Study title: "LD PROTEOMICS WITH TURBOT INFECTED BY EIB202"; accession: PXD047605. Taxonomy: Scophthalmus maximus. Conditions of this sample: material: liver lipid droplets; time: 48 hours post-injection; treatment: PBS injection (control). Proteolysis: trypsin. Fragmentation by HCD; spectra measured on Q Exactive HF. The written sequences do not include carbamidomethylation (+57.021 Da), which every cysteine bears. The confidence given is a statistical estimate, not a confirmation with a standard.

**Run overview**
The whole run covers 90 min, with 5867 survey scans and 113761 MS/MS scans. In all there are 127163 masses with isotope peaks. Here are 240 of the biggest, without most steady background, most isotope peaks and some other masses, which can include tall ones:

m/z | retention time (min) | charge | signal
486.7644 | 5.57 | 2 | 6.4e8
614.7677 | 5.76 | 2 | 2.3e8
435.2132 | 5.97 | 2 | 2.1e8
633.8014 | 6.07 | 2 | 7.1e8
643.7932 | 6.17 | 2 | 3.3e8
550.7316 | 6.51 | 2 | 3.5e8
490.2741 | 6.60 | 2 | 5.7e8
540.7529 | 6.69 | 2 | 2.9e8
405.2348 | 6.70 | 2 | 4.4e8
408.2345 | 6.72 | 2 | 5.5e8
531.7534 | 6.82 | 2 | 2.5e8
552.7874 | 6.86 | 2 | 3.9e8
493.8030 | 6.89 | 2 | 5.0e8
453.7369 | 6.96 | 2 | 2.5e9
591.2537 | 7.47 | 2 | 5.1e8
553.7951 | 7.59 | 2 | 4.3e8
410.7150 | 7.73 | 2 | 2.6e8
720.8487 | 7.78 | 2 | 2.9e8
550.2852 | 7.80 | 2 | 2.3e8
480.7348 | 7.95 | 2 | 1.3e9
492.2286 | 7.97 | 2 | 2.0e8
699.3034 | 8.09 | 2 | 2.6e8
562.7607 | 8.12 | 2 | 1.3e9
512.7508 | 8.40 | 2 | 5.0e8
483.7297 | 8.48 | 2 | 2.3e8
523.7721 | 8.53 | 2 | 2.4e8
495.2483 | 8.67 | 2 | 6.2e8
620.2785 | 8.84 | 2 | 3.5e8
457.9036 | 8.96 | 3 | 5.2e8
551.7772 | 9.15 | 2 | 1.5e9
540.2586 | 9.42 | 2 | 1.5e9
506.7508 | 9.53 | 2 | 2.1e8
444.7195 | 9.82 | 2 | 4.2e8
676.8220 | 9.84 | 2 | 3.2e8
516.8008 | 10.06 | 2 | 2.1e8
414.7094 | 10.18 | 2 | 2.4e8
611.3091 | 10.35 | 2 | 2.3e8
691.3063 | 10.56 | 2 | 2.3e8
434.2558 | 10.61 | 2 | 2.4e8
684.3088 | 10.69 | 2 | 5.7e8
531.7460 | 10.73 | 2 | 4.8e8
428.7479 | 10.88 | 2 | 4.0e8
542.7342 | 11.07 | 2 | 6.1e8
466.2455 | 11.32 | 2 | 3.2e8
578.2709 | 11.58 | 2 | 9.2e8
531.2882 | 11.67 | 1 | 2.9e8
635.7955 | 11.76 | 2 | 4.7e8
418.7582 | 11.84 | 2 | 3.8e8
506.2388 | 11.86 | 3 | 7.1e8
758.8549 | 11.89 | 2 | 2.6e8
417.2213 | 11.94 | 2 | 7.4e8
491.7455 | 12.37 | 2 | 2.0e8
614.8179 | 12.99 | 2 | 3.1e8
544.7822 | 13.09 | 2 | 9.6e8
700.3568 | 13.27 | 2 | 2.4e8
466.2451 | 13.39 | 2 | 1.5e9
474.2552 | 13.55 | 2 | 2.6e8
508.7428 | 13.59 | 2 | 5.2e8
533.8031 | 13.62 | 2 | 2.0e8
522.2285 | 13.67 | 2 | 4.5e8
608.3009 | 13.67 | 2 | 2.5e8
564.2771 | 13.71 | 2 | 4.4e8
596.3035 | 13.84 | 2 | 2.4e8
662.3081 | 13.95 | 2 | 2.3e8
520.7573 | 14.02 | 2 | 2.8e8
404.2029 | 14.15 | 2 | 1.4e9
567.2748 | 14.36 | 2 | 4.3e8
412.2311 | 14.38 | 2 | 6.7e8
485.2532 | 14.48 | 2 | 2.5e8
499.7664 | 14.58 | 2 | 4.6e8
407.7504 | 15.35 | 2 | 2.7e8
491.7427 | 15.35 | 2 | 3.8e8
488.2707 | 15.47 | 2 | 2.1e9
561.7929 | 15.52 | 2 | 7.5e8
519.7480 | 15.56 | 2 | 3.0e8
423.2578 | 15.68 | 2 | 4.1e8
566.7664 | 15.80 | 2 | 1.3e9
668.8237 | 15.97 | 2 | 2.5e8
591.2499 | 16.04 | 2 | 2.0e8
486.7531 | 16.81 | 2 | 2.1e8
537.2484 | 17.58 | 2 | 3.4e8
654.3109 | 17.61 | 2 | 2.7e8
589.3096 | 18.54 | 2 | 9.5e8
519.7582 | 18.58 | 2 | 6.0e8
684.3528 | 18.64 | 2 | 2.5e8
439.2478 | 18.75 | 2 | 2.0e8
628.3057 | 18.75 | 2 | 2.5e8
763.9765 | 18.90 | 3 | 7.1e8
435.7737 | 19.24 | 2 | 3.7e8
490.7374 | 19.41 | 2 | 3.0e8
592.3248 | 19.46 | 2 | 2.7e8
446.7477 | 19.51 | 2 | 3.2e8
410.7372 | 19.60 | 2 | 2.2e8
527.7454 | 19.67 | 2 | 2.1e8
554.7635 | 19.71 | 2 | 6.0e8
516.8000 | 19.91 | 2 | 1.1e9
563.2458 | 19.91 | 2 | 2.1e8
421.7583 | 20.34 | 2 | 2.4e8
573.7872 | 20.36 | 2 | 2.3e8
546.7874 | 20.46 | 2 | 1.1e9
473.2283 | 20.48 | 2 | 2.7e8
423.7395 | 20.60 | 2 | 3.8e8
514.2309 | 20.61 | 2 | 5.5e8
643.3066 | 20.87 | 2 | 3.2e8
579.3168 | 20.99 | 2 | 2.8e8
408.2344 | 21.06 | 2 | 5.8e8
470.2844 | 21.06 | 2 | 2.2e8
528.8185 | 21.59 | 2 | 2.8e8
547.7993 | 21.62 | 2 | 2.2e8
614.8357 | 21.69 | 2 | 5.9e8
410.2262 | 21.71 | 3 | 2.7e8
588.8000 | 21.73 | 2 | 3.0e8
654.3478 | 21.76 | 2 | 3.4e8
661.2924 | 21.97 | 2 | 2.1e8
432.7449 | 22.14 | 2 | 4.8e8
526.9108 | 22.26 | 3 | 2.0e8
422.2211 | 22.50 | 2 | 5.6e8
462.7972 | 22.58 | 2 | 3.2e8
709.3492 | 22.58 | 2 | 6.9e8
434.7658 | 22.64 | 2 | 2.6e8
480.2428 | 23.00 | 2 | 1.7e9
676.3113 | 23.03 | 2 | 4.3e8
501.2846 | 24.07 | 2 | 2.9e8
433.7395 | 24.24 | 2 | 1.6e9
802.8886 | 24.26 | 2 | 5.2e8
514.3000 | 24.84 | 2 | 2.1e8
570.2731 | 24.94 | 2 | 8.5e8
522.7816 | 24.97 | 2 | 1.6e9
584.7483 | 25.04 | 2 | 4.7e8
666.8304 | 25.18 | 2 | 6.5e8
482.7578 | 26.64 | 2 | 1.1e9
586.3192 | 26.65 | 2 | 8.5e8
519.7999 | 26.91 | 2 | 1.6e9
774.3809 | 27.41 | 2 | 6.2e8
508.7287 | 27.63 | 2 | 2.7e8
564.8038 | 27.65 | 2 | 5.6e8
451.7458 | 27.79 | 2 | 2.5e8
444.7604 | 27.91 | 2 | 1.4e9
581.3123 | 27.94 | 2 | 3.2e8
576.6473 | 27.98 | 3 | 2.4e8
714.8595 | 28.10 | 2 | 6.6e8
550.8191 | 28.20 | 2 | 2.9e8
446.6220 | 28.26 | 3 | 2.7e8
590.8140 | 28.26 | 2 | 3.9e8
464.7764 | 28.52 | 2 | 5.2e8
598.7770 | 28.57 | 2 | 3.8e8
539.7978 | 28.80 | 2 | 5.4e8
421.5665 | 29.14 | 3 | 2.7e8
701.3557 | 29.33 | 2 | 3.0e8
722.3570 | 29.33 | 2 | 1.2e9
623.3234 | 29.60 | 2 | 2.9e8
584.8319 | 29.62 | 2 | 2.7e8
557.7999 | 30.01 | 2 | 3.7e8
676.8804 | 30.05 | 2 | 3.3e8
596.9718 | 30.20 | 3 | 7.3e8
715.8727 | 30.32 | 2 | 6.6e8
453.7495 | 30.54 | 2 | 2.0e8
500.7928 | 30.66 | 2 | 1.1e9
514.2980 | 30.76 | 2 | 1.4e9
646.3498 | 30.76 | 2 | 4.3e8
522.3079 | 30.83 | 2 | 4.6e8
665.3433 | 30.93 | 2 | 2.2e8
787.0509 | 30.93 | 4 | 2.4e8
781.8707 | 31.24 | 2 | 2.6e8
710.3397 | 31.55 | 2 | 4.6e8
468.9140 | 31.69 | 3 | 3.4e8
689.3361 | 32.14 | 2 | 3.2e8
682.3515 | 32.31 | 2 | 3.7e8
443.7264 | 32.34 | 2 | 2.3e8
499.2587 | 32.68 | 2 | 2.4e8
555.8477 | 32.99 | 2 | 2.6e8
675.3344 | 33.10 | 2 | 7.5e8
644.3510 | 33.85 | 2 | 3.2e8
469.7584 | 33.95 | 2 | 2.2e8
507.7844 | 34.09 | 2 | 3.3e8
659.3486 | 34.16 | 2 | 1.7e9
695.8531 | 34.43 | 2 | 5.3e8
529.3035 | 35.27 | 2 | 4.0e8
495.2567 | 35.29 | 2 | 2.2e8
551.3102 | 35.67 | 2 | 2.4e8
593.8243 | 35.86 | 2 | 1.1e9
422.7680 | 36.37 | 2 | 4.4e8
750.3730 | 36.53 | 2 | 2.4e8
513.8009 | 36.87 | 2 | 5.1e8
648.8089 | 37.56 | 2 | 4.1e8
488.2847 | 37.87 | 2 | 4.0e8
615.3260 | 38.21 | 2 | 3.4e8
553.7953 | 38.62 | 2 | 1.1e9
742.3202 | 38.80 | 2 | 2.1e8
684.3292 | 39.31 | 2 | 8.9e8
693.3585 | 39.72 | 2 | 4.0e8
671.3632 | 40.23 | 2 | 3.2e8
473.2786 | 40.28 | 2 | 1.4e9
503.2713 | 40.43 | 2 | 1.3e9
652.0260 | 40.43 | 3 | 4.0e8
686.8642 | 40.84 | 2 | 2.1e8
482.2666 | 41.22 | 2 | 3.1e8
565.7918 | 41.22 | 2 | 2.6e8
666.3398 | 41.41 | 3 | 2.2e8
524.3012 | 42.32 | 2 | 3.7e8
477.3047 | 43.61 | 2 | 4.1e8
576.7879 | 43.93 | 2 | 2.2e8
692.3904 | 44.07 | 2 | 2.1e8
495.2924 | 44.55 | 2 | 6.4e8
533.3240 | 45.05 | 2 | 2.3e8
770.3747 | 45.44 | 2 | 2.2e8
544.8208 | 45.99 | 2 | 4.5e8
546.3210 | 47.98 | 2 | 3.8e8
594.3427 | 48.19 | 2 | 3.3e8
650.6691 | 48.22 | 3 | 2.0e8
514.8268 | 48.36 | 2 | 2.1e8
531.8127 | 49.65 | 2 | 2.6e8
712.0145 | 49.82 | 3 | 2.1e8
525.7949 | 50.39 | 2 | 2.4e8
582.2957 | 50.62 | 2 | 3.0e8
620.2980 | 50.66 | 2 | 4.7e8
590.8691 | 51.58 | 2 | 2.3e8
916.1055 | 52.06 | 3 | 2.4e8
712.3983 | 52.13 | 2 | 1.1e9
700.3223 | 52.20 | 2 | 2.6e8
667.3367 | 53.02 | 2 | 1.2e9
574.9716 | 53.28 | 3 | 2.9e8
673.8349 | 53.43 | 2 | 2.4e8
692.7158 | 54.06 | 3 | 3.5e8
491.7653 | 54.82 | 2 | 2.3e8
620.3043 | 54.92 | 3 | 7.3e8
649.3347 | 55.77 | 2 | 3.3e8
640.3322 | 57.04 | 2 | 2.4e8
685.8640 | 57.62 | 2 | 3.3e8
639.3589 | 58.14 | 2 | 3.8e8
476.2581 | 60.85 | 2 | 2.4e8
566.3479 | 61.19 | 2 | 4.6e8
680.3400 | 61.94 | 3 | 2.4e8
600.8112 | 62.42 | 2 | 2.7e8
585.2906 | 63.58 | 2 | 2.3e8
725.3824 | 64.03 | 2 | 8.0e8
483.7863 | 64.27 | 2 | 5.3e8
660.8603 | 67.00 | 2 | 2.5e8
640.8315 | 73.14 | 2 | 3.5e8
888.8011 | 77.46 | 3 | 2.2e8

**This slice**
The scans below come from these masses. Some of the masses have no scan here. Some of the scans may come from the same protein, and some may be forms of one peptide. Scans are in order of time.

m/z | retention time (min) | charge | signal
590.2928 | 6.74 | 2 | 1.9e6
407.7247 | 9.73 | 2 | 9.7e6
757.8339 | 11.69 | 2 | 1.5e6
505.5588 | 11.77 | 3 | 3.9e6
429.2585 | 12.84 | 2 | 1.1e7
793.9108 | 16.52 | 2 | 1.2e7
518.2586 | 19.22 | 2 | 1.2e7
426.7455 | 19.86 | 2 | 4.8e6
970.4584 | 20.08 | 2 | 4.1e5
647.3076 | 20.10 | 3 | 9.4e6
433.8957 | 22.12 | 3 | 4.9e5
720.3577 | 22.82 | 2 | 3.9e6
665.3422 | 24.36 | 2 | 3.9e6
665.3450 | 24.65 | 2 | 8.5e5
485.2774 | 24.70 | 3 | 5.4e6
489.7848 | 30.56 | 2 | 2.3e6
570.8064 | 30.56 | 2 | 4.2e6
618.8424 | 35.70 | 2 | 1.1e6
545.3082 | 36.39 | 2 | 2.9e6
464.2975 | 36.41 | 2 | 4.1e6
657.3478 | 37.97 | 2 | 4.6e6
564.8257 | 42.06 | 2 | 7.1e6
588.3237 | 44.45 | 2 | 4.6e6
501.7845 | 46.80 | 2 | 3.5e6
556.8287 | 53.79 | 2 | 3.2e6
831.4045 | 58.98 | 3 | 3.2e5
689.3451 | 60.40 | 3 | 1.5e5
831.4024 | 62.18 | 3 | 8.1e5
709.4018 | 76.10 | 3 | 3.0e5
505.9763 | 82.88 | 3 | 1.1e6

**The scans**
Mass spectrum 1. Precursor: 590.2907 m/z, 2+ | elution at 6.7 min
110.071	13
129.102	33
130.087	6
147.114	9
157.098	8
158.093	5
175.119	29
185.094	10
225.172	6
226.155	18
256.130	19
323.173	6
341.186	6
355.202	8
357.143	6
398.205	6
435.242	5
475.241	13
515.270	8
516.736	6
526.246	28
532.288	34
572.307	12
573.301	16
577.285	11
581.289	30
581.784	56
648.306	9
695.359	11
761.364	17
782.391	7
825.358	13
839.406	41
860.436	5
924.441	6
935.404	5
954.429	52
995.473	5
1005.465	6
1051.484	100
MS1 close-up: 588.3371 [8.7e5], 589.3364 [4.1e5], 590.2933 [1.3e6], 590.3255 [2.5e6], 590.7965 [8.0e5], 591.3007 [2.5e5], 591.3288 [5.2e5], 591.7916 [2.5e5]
Top hit: KPDGSYPPYR
P(correct): 99%
Protein: Complement component c3b, tandem duplicate 2 (LOC118312277, A0A8D3BHY9)
Fragment ions:
158.093,y1-NH3
175.119,y1
226.155,b2
323.173,b3-H2O
341.186,b3
357.143,PDGS internal
398.205,b4
435.242,y3
515.270,y4-NH3
526.246,y9^2+
532.288,y4
581.289,parent-H2O^2+
581.784,parent-NH3^2+
648.306,b6
695.359,y5
782.391,y6
839.406,y7
954.429,y8
1005.465,b9
1051.484,y9

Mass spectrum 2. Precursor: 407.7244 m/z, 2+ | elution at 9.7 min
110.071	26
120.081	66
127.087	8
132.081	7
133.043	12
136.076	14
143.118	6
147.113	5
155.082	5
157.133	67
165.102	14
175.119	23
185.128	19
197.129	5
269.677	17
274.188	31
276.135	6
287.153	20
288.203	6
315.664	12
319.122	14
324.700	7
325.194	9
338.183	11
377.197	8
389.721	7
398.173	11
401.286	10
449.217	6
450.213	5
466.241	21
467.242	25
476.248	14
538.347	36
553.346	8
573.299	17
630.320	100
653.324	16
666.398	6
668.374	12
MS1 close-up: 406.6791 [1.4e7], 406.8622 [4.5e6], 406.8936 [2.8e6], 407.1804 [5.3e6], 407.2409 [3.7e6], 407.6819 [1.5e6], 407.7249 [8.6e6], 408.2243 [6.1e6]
Top hit: ALGPSDVR
P(correct): 99%
Protein: Complement component c3b, tandem duplicate 2 (LOC118312277, A0A8D3BHY9)
Fragment ions:
127.087,GP-CO internal
155.082,GP internal
157.133,a2
175.119,y1
185.128,b2
274.188,y2
287.153,y5^2+
315.664,y6^2+
476.248,y4
573.299,y5
630.320,y6

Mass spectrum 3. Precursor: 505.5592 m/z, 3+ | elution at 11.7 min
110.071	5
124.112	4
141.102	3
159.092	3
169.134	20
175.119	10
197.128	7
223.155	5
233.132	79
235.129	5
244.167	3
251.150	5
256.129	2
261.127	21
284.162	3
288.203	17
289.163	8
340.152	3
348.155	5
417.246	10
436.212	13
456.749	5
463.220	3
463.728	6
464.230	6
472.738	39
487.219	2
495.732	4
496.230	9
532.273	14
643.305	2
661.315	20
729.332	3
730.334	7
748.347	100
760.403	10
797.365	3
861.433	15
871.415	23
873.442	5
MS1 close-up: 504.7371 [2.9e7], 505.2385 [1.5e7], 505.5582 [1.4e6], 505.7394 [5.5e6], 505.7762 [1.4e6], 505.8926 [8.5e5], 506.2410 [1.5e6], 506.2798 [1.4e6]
Top hit: EDQWNIDSHTNR
P(correct): 90%
Protein: Complement component c3b, tandem duplicate 2 (LOC118312277, A0A8D3BHY9)
Fragment ions:
110.071,imm H
159.092,imm W
175.119,y1
289.163,y2
729.332,y6
Probable second peptide in the scan: M[+15.9949]LSEDELR [z=2] - b2 261.127, y2 288.203, y3 417.246, y4 532.273, y5 661.315, y6 748.347, y7 861.433

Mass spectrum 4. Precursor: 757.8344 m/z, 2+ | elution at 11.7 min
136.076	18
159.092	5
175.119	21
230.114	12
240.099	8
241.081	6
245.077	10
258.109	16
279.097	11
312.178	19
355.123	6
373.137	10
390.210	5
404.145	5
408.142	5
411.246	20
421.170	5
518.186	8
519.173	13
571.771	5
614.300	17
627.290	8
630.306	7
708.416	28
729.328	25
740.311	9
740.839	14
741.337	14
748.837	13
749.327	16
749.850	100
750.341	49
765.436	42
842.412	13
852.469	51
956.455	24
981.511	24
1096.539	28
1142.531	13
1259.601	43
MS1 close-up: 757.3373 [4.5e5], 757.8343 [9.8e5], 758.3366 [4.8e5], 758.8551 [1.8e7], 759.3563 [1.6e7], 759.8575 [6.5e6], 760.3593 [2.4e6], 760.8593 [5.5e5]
Top hit: EDQWNIDSHTNR
P(correct): 99%
Protein: Complement component c3b, tandem duplicate 2 (LOC118312277, A0A8D3BHY9)
Fragment ions:
159.092,imm W
175.119,y1
245.077,b2
355.123,b3-H2O
373.137,b3
390.210,y3
571.771,y9^2+
614.300,y5
627.290,y10-NH3^2+
729.328,y6
749.327,parent-NH3^2+
842.412,y7
956.455,y8
1142.531,y9

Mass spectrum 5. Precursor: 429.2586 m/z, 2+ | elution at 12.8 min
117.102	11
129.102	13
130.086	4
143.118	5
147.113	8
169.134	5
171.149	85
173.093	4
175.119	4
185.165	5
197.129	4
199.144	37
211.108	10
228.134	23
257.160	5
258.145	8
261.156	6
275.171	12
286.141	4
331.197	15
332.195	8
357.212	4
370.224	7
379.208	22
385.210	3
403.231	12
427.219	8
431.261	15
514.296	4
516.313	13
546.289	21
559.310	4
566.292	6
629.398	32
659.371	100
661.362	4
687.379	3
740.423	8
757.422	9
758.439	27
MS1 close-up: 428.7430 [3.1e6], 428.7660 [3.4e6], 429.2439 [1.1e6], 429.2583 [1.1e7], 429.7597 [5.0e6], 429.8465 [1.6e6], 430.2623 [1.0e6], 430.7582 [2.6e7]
Top hit: VVLDGVQK
P(correct): 99%
Protein: Complement component c3b, tandem duplicate 2 (LOC118312277, A0A8D3BHY9)
Fragment ions:
129.102,y1-H2O
130.086,y1-NH3
147.113,y1
171.149,a2
199.144,b2
228.134,VQ internal
257.160,y2-H2O
258.145,y2-NH3
275.171,y2
286.141,LDG internal
357.212,y3-NH3
385.210,VLDG internal
431.261,y4
546.289,y5
659.371,y6
740.423,y7-H2O
758.439,y7

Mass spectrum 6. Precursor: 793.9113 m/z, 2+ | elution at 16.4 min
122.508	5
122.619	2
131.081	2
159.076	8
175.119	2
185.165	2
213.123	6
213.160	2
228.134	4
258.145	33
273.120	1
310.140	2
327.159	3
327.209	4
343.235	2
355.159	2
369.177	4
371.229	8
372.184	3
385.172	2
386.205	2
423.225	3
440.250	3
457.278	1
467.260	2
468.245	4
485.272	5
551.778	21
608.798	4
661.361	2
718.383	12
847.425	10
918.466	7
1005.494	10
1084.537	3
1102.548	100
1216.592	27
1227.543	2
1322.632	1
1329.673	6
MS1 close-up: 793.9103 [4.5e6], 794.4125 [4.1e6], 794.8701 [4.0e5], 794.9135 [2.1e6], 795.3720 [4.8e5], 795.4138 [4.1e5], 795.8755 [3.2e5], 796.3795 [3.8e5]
Top hit: SAVLNPSAEGGTQTVR
P(correct): 99%
Protein: Complement component c3b, tandem duplicate 2 (LOC118312277, A0A8D3BHY9)
Fragment ions:
131.081,a2
159.076,b2
175.119,y1
185.165,VL-CO internal
213.160,VL internal
228.134,LN internal
258.145,b3
343.235,a4
371.229,b4
385.172,PSAE internal
457.278,a5
467.260,b5-H2O
468.245,b5-NH3
485.272,b5
551.778,y11^2+
608.798,y12^2+
661.361,y6
718.383,y7
847.425,y8
918.466,y9
1005.494,y10
1102.548,y11
1216.592,y12
1329.673,y13

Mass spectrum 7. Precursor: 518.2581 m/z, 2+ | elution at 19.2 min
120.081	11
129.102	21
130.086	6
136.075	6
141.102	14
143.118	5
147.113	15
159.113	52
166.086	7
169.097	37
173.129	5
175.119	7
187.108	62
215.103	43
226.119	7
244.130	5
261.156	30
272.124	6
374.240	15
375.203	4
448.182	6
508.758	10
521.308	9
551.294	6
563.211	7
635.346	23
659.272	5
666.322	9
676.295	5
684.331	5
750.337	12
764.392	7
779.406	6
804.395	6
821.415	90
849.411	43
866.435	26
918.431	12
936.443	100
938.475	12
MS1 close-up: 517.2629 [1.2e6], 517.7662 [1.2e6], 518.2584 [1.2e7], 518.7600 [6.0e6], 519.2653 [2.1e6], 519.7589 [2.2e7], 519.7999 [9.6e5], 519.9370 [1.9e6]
Top hit: VDGENFLNK
P(correct): 99%
Protein: Complement component c3b, tandem duplicate 2 (LOC118312277, A0A8D3BHY9)
Fragment ions:
120.081,imm F
129.102,y1-H2O
130.086,y1-NH3
147.113,y1
187.108,a2
215.103,b2
244.130,a3
261.156,y2
272.124,b3
374.240,y3
375.203,NFL internal
448.182,GENF internal
521.308,y4
635.346,y5
764.392,y6
804.395,y7-NH3
821.415,y7
918.431,y8-H2O
936.443,y8

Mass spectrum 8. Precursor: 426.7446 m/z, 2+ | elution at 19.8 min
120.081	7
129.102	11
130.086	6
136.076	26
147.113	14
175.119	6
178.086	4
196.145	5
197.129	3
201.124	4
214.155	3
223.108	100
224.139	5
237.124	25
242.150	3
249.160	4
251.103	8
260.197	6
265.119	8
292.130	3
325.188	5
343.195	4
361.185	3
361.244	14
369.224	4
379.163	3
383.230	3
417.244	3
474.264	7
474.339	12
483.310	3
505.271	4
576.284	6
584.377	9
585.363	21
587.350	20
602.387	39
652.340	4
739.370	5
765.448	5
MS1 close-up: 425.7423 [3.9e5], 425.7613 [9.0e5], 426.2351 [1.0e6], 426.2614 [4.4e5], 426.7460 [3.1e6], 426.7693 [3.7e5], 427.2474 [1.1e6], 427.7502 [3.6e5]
Top hit: SYQITIK
P(correct): 99%
Protein: Complement component c3b, tandem duplicate 2 (LOC118312277, A0A8D3BHY9)
Fragment ions:
129.102,y1-H2O
130.086,y1-NH3
136.076,imm Y
147.113,y1
214.155,QI-CO internal
223.108,a2
242.150,QI internal
251.103,b2
260.197,y2
292.130,YQ internal
325.188,QIT-H2O internal
343.195,QIT internal
361.244,y3
379.163,b3
383.230,y6^2+
584.377,y5-H2O
585.363,y5-NH3
602.387,y5
765.448,y6

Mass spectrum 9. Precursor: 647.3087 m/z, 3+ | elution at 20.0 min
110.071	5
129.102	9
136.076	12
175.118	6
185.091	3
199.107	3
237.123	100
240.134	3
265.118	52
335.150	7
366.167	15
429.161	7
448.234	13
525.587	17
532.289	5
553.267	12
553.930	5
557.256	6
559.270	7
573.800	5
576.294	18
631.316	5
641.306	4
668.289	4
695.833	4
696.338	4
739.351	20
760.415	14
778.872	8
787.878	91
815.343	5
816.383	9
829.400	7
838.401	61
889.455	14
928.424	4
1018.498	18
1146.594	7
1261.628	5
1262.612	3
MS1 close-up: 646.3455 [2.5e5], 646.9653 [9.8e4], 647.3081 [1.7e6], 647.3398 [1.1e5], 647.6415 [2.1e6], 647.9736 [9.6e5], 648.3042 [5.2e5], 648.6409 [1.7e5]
Top hit: TYTPSEDKEEIAQICR
P(correct): 99%
Protein: Complement component c3b, tandem duplicate 2 (LOC118312277, A0A8D3BHY9)
Fragment ions:
136.076,imm Y
175.118,y1
185.091,PS internal
199.107,TP internal
237.123,a2
265.118,b2
335.150,y2
366.167,b3
429.161,PSED internal
448.234,y3
525.587,y13^3+
557.256,PSEDK internal
559.270,y4-NH3
573.800,y9^2+
576.294,y4
631.316,y10^2+
641.306,parent-H2O^3+
695.833,y11^2+
696.338,y11^2+ isotope
739.351,y12^2+
760.415,y6
778.872,y13-H2O^2+
787.878,y13^2+
829.400,y14-H2O^2+
838.401,y14^2+
889.455,y7
1018.498,y8
1146.594,y9
1261.628,y10

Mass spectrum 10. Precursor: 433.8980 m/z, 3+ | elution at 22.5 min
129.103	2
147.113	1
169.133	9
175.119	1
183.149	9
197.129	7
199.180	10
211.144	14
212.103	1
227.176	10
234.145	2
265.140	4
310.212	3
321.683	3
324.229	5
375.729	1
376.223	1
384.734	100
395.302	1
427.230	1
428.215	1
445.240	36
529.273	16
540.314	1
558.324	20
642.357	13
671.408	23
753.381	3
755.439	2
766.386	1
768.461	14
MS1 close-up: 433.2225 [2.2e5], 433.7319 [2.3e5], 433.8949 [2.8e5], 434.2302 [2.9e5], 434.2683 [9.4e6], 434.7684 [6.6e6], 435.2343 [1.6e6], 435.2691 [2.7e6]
Top hit: LSTPQMLPEQR
P(correct): 50%
Protein: ATP-dependent RNA helicase FANCM (A0A8D3BDK8), if the peptide is right
Fragment ions:
175.119,y1
265.140,y4^2+
321.683,y5^2+
529.273,y4
642.357,y5
Probable second peptide in the scan: VPLIPNSK [z=2] - y1 147.113, b2 197.129, y2 234.145, b3 310.212, y4 445.240, y5 558.324, y6 671.408, y7 768.461

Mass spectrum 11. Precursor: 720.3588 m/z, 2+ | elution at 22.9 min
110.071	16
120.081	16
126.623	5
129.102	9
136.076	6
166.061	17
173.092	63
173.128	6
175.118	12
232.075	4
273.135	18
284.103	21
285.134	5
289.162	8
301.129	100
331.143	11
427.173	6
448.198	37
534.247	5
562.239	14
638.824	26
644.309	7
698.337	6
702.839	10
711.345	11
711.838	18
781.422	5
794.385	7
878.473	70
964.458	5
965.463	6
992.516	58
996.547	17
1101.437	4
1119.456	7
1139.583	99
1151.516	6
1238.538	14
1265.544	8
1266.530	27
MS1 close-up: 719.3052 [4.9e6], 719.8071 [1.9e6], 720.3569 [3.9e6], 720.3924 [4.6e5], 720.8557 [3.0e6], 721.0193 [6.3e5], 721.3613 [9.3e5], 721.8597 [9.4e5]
Top hit: YHFNPTTAYVAR
P(correct): 99%
Protein: Complement component c3b, tandem duplicate 2 (LOC118312277, A0A8D3BHY9)
Fragment ions:
110.071,imm H
120.081,imm F
136.076,imm Y
173.092,TA internal
175.118,y1
273.135,a2
285.134,HF internal
301.129,b2
448.198,b3
534.247,a4
562.239,b4
638.824,y11^2+
711.345,parent-H2O^2+
711.838,parent-NH3^2+
781.422,y7
878.473,y8
992.516,y9
1139.583,y10

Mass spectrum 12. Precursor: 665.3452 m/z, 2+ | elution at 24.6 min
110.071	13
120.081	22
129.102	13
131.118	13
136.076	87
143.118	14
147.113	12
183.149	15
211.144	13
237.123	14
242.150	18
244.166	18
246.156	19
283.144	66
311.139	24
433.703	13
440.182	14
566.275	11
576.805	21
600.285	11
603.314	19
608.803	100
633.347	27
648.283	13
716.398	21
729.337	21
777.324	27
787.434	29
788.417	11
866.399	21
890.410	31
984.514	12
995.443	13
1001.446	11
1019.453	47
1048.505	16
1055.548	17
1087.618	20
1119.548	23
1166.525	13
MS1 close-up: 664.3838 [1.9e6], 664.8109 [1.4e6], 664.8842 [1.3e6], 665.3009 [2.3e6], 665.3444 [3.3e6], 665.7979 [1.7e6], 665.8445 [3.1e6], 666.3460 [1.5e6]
Top hit: LPANM[+15.9949]ALEVEAR
P(correct): 99%
Protein: Complement component c3b, tandem duplicate 2 (LOC118312277, A0A8D3BHY9)
Fragment ions:
183.149,a2
211.144,b2
246.156,y2
576.805,y11-CH4SO^2+
600.285,y11-NH3^2+
603.314,y5
608.803,y11^2+
633.347,parent-CH4SO^2+
716.398,y6
787.434,y7
984.514,y9-CH4SO
1048.505,y9
1055.548,y10-CH4SO
1119.548,y10
Probable second peptide in the scan: YFEIEEEDGAK [z=2] - y1 147.113, b2 311.139, b3 440.182, y6 648.283, y7 777.324, y8 890.410, y9 1019.453, y10 1166.525

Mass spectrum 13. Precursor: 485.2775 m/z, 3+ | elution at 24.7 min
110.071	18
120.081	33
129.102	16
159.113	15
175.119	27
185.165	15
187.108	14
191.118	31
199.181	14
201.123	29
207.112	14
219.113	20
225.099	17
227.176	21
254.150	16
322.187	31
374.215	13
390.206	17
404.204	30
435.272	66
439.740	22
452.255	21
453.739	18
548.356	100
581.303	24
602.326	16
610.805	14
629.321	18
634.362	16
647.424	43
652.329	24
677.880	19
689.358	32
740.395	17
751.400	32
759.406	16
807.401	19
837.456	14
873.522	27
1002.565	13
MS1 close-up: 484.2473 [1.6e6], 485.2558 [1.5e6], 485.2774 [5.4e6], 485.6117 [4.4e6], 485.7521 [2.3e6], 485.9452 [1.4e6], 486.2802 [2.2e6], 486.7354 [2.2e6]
Top hit: VSHKEPEVLIFR
P(correct): 99%
Protein: Complement component c3b, tandem duplicate 2 (LOC118312277, A0A8D3BHY9)
Fragment ions:
110.071,imm H
120.081,imm F
159.113,a2
175.119,y1
187.108,b2
199.181,LI-CO internal
225.099,SH internal
227.176,LI internal
322.187,y2
404.204,b7^2+
435.272,y3
452.255,y11^3+
453.739,b8^2+
548.356,y4
581.303,b5
634.362,y10^2+
647.424,y5
677.880,y11^2+
807.401,b7
873.522,y7
1002.565,y8

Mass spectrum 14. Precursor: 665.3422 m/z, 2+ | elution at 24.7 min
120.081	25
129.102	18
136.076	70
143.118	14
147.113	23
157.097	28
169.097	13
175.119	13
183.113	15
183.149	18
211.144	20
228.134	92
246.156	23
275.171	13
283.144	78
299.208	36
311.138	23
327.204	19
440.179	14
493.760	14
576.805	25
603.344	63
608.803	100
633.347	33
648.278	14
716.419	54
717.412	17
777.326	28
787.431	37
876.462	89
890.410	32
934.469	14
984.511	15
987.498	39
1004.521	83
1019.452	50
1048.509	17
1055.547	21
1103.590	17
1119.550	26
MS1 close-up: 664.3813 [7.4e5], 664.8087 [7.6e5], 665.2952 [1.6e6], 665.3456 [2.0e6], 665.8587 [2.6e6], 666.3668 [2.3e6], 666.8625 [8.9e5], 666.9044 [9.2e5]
The same precursor as scan 12 and at about the same time. The peaks in common include scan 12's b2, y2, y7, y9, y10 and y11^2+.
Top hit: LPANM[+15.9949]ALEVEAR
P(correct): 99%
Protein: Complement component c3b, tandem duplicate 2 (LOC118312277, A0A8D3BHY9)
Fragment ions:
175.119,y1
183.149,a2
211.144,b2
246.156,y2
576.805,y11-CH4SO^2+
608.803,y11^2+
633.347,parent-CH4SO^2+
787.431,y7
934.469,y8
984.511,y9-CH4SO
1048.509,y9
1055.547,y10-CH4SO
1119.550,y10
Probable second peptide in the scan: YFEIEEEDGAK [z=2] - y1 147.113, y3 275.171, b2 311.138, b3 440.179, y7 777.326, y8 890.410, y9 1019.452

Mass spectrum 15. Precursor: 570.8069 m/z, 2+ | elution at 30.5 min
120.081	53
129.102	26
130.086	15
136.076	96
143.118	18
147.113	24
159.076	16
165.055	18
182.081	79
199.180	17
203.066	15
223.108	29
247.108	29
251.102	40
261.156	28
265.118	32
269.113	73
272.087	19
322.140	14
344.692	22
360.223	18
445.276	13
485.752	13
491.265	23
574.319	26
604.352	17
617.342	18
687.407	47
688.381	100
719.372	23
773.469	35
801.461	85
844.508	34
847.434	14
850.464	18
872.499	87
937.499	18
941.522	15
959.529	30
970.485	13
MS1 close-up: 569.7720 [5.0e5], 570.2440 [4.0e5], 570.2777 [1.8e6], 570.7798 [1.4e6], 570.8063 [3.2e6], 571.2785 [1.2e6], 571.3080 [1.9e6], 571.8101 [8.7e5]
Top hit: RPYTVAIASY
P(correct): 99%
Protein: Complement component c3b, tandem duplicate 2 (LOC118312277, A0A8D3BHY9)
Fragment ions:
136.076,imm Y
159.076,AS internal
182.081,y1
247.108,YT-H2O internal
251.102,y2-H2O
265.118,YT internal
269.113,y2
322.140,y3-H2O
344.692,b6^2+
617.342,b5
688.381,b6
773.469,a7
801.461,b7
844.508,a8
872.499,b8
941.522,b9-H2O
959.529,b9

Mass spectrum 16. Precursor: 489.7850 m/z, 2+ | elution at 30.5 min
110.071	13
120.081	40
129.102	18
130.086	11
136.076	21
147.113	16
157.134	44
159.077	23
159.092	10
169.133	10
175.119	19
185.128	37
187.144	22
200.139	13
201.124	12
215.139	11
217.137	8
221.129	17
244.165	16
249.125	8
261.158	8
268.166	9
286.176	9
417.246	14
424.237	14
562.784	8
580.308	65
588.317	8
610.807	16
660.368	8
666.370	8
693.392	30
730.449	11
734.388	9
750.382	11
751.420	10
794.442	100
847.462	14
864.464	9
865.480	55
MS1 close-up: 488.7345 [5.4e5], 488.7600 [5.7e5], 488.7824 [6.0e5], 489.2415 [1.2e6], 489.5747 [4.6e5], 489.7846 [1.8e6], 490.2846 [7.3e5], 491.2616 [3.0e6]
Top hit: IATLYLER
P(correct): 99%
Protein: Complement component c3b, tandem duplicate 2 (LOC118312277, A0A8D3BHY9)
Fragment ions:
136.076,imm Y
157.134,a2
175.119,y1
185.128,b2
187.144,TL-CO internal
215.139,TL internal
268.166,b3-H2O
286.176,b3
417.246,y3
424.237,y7-H2O^2+
580.308,y4
693.392,y5
794.442,y6
847.462,y7-H2O
865.480,y7

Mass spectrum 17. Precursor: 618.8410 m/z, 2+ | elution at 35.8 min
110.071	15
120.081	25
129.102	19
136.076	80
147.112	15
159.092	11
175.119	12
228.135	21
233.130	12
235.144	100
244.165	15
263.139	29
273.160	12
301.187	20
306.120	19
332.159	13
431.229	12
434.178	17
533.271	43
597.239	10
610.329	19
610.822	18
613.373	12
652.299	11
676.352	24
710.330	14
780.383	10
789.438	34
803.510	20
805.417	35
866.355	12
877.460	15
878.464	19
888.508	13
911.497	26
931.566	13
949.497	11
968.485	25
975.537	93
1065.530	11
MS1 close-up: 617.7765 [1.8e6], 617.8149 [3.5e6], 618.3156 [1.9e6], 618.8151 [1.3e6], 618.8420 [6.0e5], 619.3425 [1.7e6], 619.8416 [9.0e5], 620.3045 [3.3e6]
Top hit: [-17.0265]-QGHQYLIIGPK
P(correct): 99%
Protein: Complement component c3b, tandem duplicate 2 (LOC118312277, A0A8D3BHY9)
Fragment ions:
110.071,imm H
129.102,y1-H2O
136.076,imm Y
147.112,y1
244.165,y2
301.187,y3
306.120,b3
434.178,b4
597.239,b5
610.329,parent-NH3^2+
710.330,b6
803.510,y7
931.566,y8
Probable second peptide in the scan: YVSVITDEIAK [z=2] - b2 263.139, y6 676.352, y7 789.438, y8 888.508, y9 975.537

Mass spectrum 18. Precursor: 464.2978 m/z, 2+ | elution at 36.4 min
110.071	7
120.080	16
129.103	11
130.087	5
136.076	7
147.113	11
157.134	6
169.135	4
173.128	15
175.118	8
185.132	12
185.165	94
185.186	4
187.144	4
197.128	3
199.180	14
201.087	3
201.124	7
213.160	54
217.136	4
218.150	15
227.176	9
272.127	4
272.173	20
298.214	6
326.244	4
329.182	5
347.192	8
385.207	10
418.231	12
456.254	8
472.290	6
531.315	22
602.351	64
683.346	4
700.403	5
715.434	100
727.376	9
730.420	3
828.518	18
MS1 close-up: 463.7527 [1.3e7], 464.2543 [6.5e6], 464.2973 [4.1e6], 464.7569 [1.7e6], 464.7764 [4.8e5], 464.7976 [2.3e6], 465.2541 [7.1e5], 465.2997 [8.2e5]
Top hit: VLIALAEAK
P(correct): 99%
Protein: Complement component c3b, tandem duplicate 2 (LOC118312277, A0A8D3BHY9)
Fragment ions:
129.103,y1-H2O
130.087,y1-NH3
147.113,y1
185.165,a2
199.180,LI-CO internal
201.087,AE internal
201.124,y2-NH3
213.160,b2
218.150,y2
227.176,LI internal
298.214,LIA internal
326.244,b3
329.182,y3-H2O
347.192,y3
385.207,ALAE internal
418.231,y4
531.315,y5
602.351,y6
715.434,y7
828.518,y8

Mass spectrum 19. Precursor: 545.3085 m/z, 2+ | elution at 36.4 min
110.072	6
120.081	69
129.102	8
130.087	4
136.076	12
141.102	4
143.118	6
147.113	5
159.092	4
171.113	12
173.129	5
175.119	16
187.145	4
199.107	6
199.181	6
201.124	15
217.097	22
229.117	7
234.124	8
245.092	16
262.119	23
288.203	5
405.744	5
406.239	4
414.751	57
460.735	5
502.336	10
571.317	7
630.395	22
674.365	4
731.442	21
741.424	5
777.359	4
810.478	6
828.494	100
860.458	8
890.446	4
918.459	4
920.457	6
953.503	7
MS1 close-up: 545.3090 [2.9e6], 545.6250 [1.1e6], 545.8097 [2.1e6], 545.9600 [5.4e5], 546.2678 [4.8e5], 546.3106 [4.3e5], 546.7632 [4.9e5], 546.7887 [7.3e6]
Top hit: FNPTQTLLR
P(correct): 99%
Protein: Complement component c3b, tandem duplicate 2 (LOC118312277, A0A8D3BHY9)
Fragment ions:
120.081,imm F
171.113,PT-CO internal
175.119,y1
199.107,PT internal
234.124,a2
245.092,b2-NH3
262.119,b2
288.203,y2
405.744,y7-H2O^2+
406.239,y7-NH3^2+
414.751,y7^2+
502.336,y4
630.395,y5
731.442,y6
810.478,y7-H2O
828.494,y7

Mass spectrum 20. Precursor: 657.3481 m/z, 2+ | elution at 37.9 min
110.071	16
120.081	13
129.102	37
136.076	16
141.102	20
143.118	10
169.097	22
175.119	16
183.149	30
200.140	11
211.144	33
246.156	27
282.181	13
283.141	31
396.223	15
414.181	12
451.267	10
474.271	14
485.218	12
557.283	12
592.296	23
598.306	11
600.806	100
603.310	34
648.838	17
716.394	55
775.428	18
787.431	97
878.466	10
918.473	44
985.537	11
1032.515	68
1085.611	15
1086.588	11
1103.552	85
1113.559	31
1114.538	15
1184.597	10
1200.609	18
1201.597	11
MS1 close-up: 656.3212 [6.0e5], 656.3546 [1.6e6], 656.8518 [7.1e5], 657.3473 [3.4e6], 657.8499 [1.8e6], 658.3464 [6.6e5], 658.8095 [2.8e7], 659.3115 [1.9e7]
Relative to scan 14, the neutral mass is about 15.99 Da lighter. Shared peaks include scan 14's b2, y1, y2 and y7. Moved by the same mass, divided by the ion's charge: that scan's y8 to 918.473, y9 to 1032.515, y10 to 1103.552, y11^2+ to 600.806.
Top hit: LPANMALEVEAR
P(correct): 99%
Protein: Complement component c3b, tandem duplicate 2 (LOC118312277, A0A8D3BHY9)
Fragment ions:
141.102,PA-CO internal
169.097,PA internal
175.119,y1
183.149,a2
211.144,b2
246.156,y2
282.181,b3
283.141,PAN internal
396.223,b4
414.181,PANM internal
474.271,y4
485.218,PANMA internal
592.296,y11-NH3^2+
598.306,b6
600.806,y11^2+
603.310,y5
648.838,parent-NH3^2+
716.394,y6
787.431,y7
918.473,y8
1032.515,y9
1103.552,y10
1200.609,y11

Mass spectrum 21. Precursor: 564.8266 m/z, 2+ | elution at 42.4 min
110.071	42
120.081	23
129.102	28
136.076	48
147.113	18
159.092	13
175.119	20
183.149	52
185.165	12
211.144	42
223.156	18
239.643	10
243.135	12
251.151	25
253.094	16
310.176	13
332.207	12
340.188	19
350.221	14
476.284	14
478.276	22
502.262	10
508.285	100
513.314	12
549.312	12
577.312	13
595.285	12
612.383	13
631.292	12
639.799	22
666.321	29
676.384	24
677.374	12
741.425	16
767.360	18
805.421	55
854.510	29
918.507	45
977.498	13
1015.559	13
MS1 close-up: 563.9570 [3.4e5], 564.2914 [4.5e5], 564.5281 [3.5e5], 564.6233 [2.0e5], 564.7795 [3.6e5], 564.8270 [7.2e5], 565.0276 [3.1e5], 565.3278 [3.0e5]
Top hit: LPLEVM[+15.9949]VVGR
P(correct): 99%
Protein: Complement component c3b, tandem duplicate 2 (LOC118312277, A0A8D3BHY9)
Fragment ions:
175.119,y1
183.149,a2
211.144,b2
340.188,PLE internal
476.284,y9-CH4SO^2+
508.285,y9^2+
513.314,y5-CH4SO
577.312,y5
612.383,y6-CH4SO
676.384,y6
741.425,y7-CH4SO
805.421,y7
854.510,y8-CH4SO
918.507,y8
1015.559,y9

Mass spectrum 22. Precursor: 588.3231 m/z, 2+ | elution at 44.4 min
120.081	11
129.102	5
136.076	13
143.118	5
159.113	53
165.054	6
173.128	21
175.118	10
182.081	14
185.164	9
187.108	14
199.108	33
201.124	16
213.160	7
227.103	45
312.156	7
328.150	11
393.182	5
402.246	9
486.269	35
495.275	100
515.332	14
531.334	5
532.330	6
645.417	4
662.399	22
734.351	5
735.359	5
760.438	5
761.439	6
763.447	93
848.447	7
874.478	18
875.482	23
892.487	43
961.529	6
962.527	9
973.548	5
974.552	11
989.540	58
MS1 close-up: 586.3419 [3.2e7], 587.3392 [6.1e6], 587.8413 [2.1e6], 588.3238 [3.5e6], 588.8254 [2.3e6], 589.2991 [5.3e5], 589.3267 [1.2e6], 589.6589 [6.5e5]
Top hit: SVPETFINIR
P(correct): 99%
Protein: Complement component c3b, tandem duplicate 2 (LOC118312277, A0A8D3BHY9)
Fragment ions:
120.081,imm F
159.113,a2
175.118,y1
187.108,b2
199.108,PE-CO internal
227.103,PE internal
328.150,PET internal
402.246,y3
486.269,y8-H2O^2+
495.275,y8^2+
515.332,y4
662.399,y5
763.447,y6
874.478,y7-H2O
892.487,y7
989.540,y8

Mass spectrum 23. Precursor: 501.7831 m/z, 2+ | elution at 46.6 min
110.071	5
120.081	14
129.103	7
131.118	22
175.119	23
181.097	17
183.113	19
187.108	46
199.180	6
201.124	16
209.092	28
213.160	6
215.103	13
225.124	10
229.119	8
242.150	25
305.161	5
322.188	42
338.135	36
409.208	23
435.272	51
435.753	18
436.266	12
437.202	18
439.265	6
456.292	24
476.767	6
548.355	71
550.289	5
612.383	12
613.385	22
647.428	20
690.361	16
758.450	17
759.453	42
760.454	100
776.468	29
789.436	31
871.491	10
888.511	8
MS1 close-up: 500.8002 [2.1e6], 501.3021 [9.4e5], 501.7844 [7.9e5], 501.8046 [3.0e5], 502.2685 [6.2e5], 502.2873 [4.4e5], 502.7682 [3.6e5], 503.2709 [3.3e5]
Relative to scan 13, this peptide measures about 451.26 Da lighter. Recurring here: scan 13's y1, y2, y3, y4 and y5.
Top hit: EPEVLIFR
P(correct): 99%
Protein: Complement component c3b, tandem duplicate 2 (LOC118312277, A0A8D3BHY9)
Fragment ions:
120.081,imm F
175.119,y1
201.124,EV-CO internal
209.092,b2-H2O
213.160,VL internal
229.119,EV internal
305.161,y2-NH3
322.188,y2
338.135,b3-H2O
435.272,y3
437.202,b4-H2O
548.355,y4
550.289,b5-H2O
647.428,y5
758.450,y6-H2O
776.468,y6

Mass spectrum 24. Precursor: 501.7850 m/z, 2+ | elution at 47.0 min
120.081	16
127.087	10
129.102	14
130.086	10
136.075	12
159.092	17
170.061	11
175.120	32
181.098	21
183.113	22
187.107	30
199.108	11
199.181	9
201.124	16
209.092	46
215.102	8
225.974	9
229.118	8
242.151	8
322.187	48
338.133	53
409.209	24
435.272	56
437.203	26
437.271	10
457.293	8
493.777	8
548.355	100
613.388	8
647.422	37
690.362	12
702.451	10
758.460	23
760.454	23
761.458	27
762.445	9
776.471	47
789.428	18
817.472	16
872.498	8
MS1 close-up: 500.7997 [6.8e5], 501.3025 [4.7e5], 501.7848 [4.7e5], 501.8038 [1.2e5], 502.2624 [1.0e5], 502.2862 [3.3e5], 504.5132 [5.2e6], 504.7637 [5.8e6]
Same precursor as scan 23 and at about the same time. Shared peaks include that scan's y1, y2, y3, y4, y5 and y6.
Top hit: EPEVLIFR
P(correct): 99%
Protein: Complement component c3b, tandem duplicate 2 (LOC118312277, A0A8D3BHY9)
Fragment ions:
120.081,imm F
175.120,y1
199.108,a2
201.124,EV-CO internal
209.092,b2-H2O
229.118,EV internal
322.187,y2
338.133,b3-H2O
435.272,y3
437.203,b4-H2O
437.271,y7^2+
548.355,y4
647.422,y5
758.460,y6-H2O
776.471,y6

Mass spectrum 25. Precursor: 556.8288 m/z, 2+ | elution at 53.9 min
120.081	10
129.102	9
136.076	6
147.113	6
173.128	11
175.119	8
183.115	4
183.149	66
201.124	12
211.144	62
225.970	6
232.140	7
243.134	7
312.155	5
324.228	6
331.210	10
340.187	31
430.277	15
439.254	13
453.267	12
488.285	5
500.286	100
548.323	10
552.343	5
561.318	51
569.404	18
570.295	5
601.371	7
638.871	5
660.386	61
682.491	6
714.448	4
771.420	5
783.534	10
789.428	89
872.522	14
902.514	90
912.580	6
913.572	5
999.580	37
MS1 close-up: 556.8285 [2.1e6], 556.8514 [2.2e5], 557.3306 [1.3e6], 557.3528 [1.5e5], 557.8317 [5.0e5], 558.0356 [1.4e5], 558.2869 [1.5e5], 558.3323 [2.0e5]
Against scan 21, this peptide measures about 16.00 Da lighter. Shared peaks include that scan's b2 and y1. Moved by the same mass, divided by the ion's charge: that scan's y5 to 561.318, y6 to 660.386, y7 to 789.428, y8 to 902.514, y9^2+ to 500.286.
Top hit: LPLEVMVVGR
P(correct): 99%
Protein: Complement component c3b, tandem duplicate 2 (LOC118312277, A0A8D3BHY9)
Fragment ions:
175.119,y1
183.149,a2
211.144,b2
232.140,y2
243.134,LE internal
324.228,b3
331.210,y3
340.187,PLE internal
430.277,y4
439.254,PLEV internal
453.267,b4
500.286,y9^2+
552.343,b5
561.318,y5
570.295,PLEVM internal
660.386,y6
771.420,y7-H2O
789.428,y7
902.514,y8

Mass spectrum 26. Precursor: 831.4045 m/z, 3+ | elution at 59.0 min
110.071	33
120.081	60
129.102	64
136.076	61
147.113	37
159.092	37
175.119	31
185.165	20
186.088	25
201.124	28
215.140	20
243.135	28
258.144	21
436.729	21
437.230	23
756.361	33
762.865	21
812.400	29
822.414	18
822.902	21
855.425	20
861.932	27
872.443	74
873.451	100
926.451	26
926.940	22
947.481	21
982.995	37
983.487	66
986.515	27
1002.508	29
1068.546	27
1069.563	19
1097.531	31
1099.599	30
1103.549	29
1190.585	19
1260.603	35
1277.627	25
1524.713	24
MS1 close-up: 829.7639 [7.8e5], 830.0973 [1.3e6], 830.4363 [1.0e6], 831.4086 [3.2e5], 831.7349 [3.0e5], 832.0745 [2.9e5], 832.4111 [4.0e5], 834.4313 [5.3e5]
Top hit: GN[+0.9840]GQGILEVVTYYNQVHEVDEK
P(correct): 85%
Protein: Complement component c3b, tandem duplicate 2 (LOC118312277, A0A8D3BHY9)
Fragment ions:
110.071,imm H
129.102,y1-H2O
136.076,imm Y
147.113,y1
258.144,y2-H2O
756.361,y6
762.865,y12^2+
812.400,y13^2+
855.425,y7
861.932,y14^2+
926.451,y15^2+
982.995,y16^2+
983.487,y8
1069.563,b11
1097.531,y9
1260.603,y10
1524.713,y12

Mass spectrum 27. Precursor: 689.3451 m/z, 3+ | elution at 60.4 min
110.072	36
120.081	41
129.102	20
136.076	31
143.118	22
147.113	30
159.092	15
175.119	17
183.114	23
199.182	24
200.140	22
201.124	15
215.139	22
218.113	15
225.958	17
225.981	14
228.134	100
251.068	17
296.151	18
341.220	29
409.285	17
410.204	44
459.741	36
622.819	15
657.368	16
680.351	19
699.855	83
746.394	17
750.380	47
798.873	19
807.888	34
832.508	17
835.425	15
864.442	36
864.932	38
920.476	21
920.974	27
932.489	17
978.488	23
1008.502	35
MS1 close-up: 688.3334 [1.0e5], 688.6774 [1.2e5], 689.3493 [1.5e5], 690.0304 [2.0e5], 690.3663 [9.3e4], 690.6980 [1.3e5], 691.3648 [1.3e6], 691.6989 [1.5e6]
Top hit: no reliable match

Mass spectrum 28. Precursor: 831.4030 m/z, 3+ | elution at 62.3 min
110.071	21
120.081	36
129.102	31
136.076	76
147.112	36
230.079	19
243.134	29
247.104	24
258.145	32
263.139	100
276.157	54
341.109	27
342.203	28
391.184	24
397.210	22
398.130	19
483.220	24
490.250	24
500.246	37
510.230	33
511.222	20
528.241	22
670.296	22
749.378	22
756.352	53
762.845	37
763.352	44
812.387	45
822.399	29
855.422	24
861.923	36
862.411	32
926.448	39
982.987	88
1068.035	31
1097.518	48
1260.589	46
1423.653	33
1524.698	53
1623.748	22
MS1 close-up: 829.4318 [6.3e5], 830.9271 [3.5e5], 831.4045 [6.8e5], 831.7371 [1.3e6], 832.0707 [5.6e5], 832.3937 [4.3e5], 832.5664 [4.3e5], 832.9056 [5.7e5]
Same precursor as scan 26, but 3 min later. Shared peaks include that scan's y7, y9, y10, y12, y13^2+, y14^2+, y15^2+ and y16^2+.
Top hit: GN[+0.9840]GQGILEVVTYYNQVHEVDEK
P(correct): 99%
Protein: Complement component c3b, tandem duplicate 2 (LOC118312277, A0A8D3BHY9)
Fragment ions:
110.071,imm H
129.102,y1-H2O
136.076,imm Y
147.112,y1
230.079,b3
243.134,LE internal
258.145,y2-H2O
276.157,y2
341.109,b4-NH3
342.203,LEV internal
391.184,y3
398.130,b5-NH3
490.250,y4
500.246,a6
510.230,b6-H2O
511.222,b6-NH3
528.241,b6
756.352,y6
762.845,y12^2+
763.352,y12^2+ isotope
812.387,y13^2+
855.422,y7
861.923,y14^2+
926.448,y15^2+
982.987,y16^2+
1068.035,y18^2+
1097.518,y9
1260.589,y10
1423.653,y11
1524.698,y12
1623.748,y13

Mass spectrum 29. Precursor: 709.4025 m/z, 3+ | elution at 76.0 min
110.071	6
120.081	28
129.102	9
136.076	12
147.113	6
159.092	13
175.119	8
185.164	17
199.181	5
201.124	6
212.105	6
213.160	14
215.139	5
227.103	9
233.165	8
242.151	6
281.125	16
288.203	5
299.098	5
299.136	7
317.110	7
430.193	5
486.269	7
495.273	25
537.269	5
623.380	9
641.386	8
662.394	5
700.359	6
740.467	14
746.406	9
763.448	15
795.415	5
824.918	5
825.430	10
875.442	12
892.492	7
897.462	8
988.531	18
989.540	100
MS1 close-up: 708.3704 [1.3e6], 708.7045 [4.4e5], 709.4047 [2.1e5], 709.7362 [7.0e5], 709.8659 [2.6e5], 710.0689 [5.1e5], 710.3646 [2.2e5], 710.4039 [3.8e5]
Relative to scan 22, the neutral mass is about 950.55 Da heavier. Recurring here: that scan's y1, y5, y6, y7, y8 and y8^2+.
Top hit: IVLESVVPNSVPETFINIR
P(correct): 99%
Protein: Complement component c3b, tandem duplicate 2 (LOC118312277, A0A8D3BHY9)
Fragment ions:
120.081,imm F
175.119,y1
185.164,a2
212.105,PN internal
213.160,b2
227.103,PE internal
281.125,PNS-H2O internal
288.203,y2
299.136,PNS internal
486.269,y8-H2O^2+
495.273,y8^2+
623.380,b6-H2O
641.386,b6
662.394,y5
763.448,y6
892.492,y7
989.540,y8

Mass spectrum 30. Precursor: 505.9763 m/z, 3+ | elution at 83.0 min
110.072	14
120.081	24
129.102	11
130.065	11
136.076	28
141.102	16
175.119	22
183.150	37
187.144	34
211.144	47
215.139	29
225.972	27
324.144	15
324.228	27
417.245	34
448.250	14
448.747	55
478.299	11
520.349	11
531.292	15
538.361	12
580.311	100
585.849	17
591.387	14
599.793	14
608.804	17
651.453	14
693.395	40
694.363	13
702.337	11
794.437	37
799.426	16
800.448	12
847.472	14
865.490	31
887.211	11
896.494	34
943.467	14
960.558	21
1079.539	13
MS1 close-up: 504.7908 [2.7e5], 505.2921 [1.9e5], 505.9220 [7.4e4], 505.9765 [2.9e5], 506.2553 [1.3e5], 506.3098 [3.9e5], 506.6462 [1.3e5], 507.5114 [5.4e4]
Relative to scan 16, this peptide measures about 537.35 Da heavier. The peaks in common include that scan's y1, y3, y4, y5 and y6.
Top hit: ITLPLIATLYLER
P(correct): 99%
Protein: Complement component c3b, tandem duplicate 2 (LOC118312277, A0A8D3BHY9)
Fragment ions:
136.076,imm Y
175.119,y1
183.150,LP-CO internal
187.144,a2
211.144,LP internal
215.139,b2
324.228,LPL internal
417.245,y3
520.349,b5-H2O
538.361,b5
580.311,y4
585.849,y10-H2O^2+
693.395,y5
794.437,y6
847.472,y7-H2O
960.558,y8-H2O

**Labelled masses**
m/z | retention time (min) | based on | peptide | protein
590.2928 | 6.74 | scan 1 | KPDGSYPPYR | Complement component c3b, tandem duplicate 2 (A0A8D3BHY9)
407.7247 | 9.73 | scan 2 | ALGPSDVR | Complement component c3b, tandem duplicate 2 (A0A8D3BHY9)
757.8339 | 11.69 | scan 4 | EDQWNIDSHTNR | Complement component c3b, tandem duplicate 2 (A0A8D3BHY9)
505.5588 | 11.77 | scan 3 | EDQWNIDSHTNR | Complement component c3b, tandem duplicate 2 (A0A8D3BHY9)
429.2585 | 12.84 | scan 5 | VVLDGVQK | Complement component c3b, tandem duplicate 2 (A0A8D3BHY9)
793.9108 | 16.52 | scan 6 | SAVLNPSAEGGTQTVR | Complement component c3b, tandem duplicate 2 (A0A8D3BHY9)
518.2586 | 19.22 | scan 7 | VDGENFLNK | Complement component c3b, tandem duplicate 2 (A0A8D3BHY9)
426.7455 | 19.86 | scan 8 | SYQITIK | Complement component c3b, tandem duplicate 2 (A0A8D3BHY9)
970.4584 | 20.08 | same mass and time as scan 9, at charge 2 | TYTPSEDKEEIAQICR | Complement component c3b, tandem duplicate 2 (A0A8D3BHY9)
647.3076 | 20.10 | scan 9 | TYTPSEDKEEIAQICR | Complement component c3b, tandem duplicate 2 (A0A8D3BHY9)
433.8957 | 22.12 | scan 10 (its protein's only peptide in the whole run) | LSTPQMLPEQR (uncertain) | ATP-dependent RNA helicase FANCM (A0A8D3BDK8), if the peptide is right (rests on one peptide)
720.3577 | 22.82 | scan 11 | YHFNPTTAYVAR | Complement component c3b, tandem duplicate 2 (A0A8D3BHY9)
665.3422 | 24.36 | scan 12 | LPANM[+15.9949]ALEVEAR | Complement component c3b, tandem duplicate 2 (A0A8D3BHY9)
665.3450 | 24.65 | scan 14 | LPANM[+15.9949]ALEVEAR | Complement component c3b, tandem duplicate 2 (A0A8D3BHY9)
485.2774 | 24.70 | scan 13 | VSHKEPEVLIFR | Complement component c3b, tandem duplicate 2 (A0A8D3BHY9)
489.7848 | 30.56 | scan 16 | IATLYLER | Complement component c3b, tandem duplicate 2 (A0A8D3BHY9)
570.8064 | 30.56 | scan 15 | RPYTVAIASY | Complement component c3b, tandem duplicate 2 (A0A8D3BHY9)
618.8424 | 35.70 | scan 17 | [-17.0265]-QGHQYLIIGPK | Complement component c3b, tandem duplicate 2 (A0A8D3BHY9)
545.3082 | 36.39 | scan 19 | FNPTQTLLR | Complement component c3b, tandem duplicate 2 (A0A8D3BHY9)
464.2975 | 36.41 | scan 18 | VLIALAEAK | Complement component c3b, tandem duplicate 2 (A0A8D3BHY9)
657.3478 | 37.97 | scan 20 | LPANMALEVEAR | Complement component c3b, tandem duplicate 2 (A0A8D3BHY9)
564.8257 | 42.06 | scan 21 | LPLEVM[+15.9949]VVGR | Complement component c3b, tandem duplicate 2 (A0A8D3BHY9)
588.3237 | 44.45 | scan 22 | SVPETFINIR | Complement component c3b, tandem duplicate 2 (A0A8D3BHY9)
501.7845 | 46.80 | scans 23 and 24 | EPEVLIFR | Complement component c3b, tandem duplicate 2 (A0A8D3BHY9)
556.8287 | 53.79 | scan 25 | LPLEVMVVGR | Complement component c3b, tandem duplicate 2 (A0A8D3BHY9)
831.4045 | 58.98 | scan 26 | GN[+0.9840]GQGILEVVTYYNQVHEVDEK | Complement component c3b, tandem duplicate 2 (A0A8D3BHY9)
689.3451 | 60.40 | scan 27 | unknown | -
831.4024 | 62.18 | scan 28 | GN[+0.9840]GQGILEVVTYYNQVHEVDEK | Complement component c3b, tandem duplicate 2 (A0A8D3BHY9)
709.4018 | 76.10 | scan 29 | IVLESVVPNSVPETFINIR | Complement component c3b, tandem duplicate 2 (A0A8D3BHY9)
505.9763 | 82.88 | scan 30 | ITLPLIATLYLER | Complement component c3b, tandem duplicate 2 (A0A8D3BHY9)

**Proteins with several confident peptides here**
- Scans 1, 2, 3, 4, 5, 6, 7, 8, 9, 11, 12, 13, 14, 15, 16, 17, 18, 19, 20, 21, 22, 23, 24, 25, 26, 28, 29 and 30: 22 peptides of Complement component c3b, tandem duplicate 2 (LOC118312277, A0A8D3BHY9). These scans cover residues 1020-1029, 1043-1050, 1055-1070, 1074-1092, 1127-1139, 1170-1179, 1256-1264, 1298-1307, 1317-1325, 1422-1433, 1437-1470, 1496-1502, 1505-1512, 1564-1575, 1605-1620, 1636-1644 and 1711-1733 of its 1780 residues.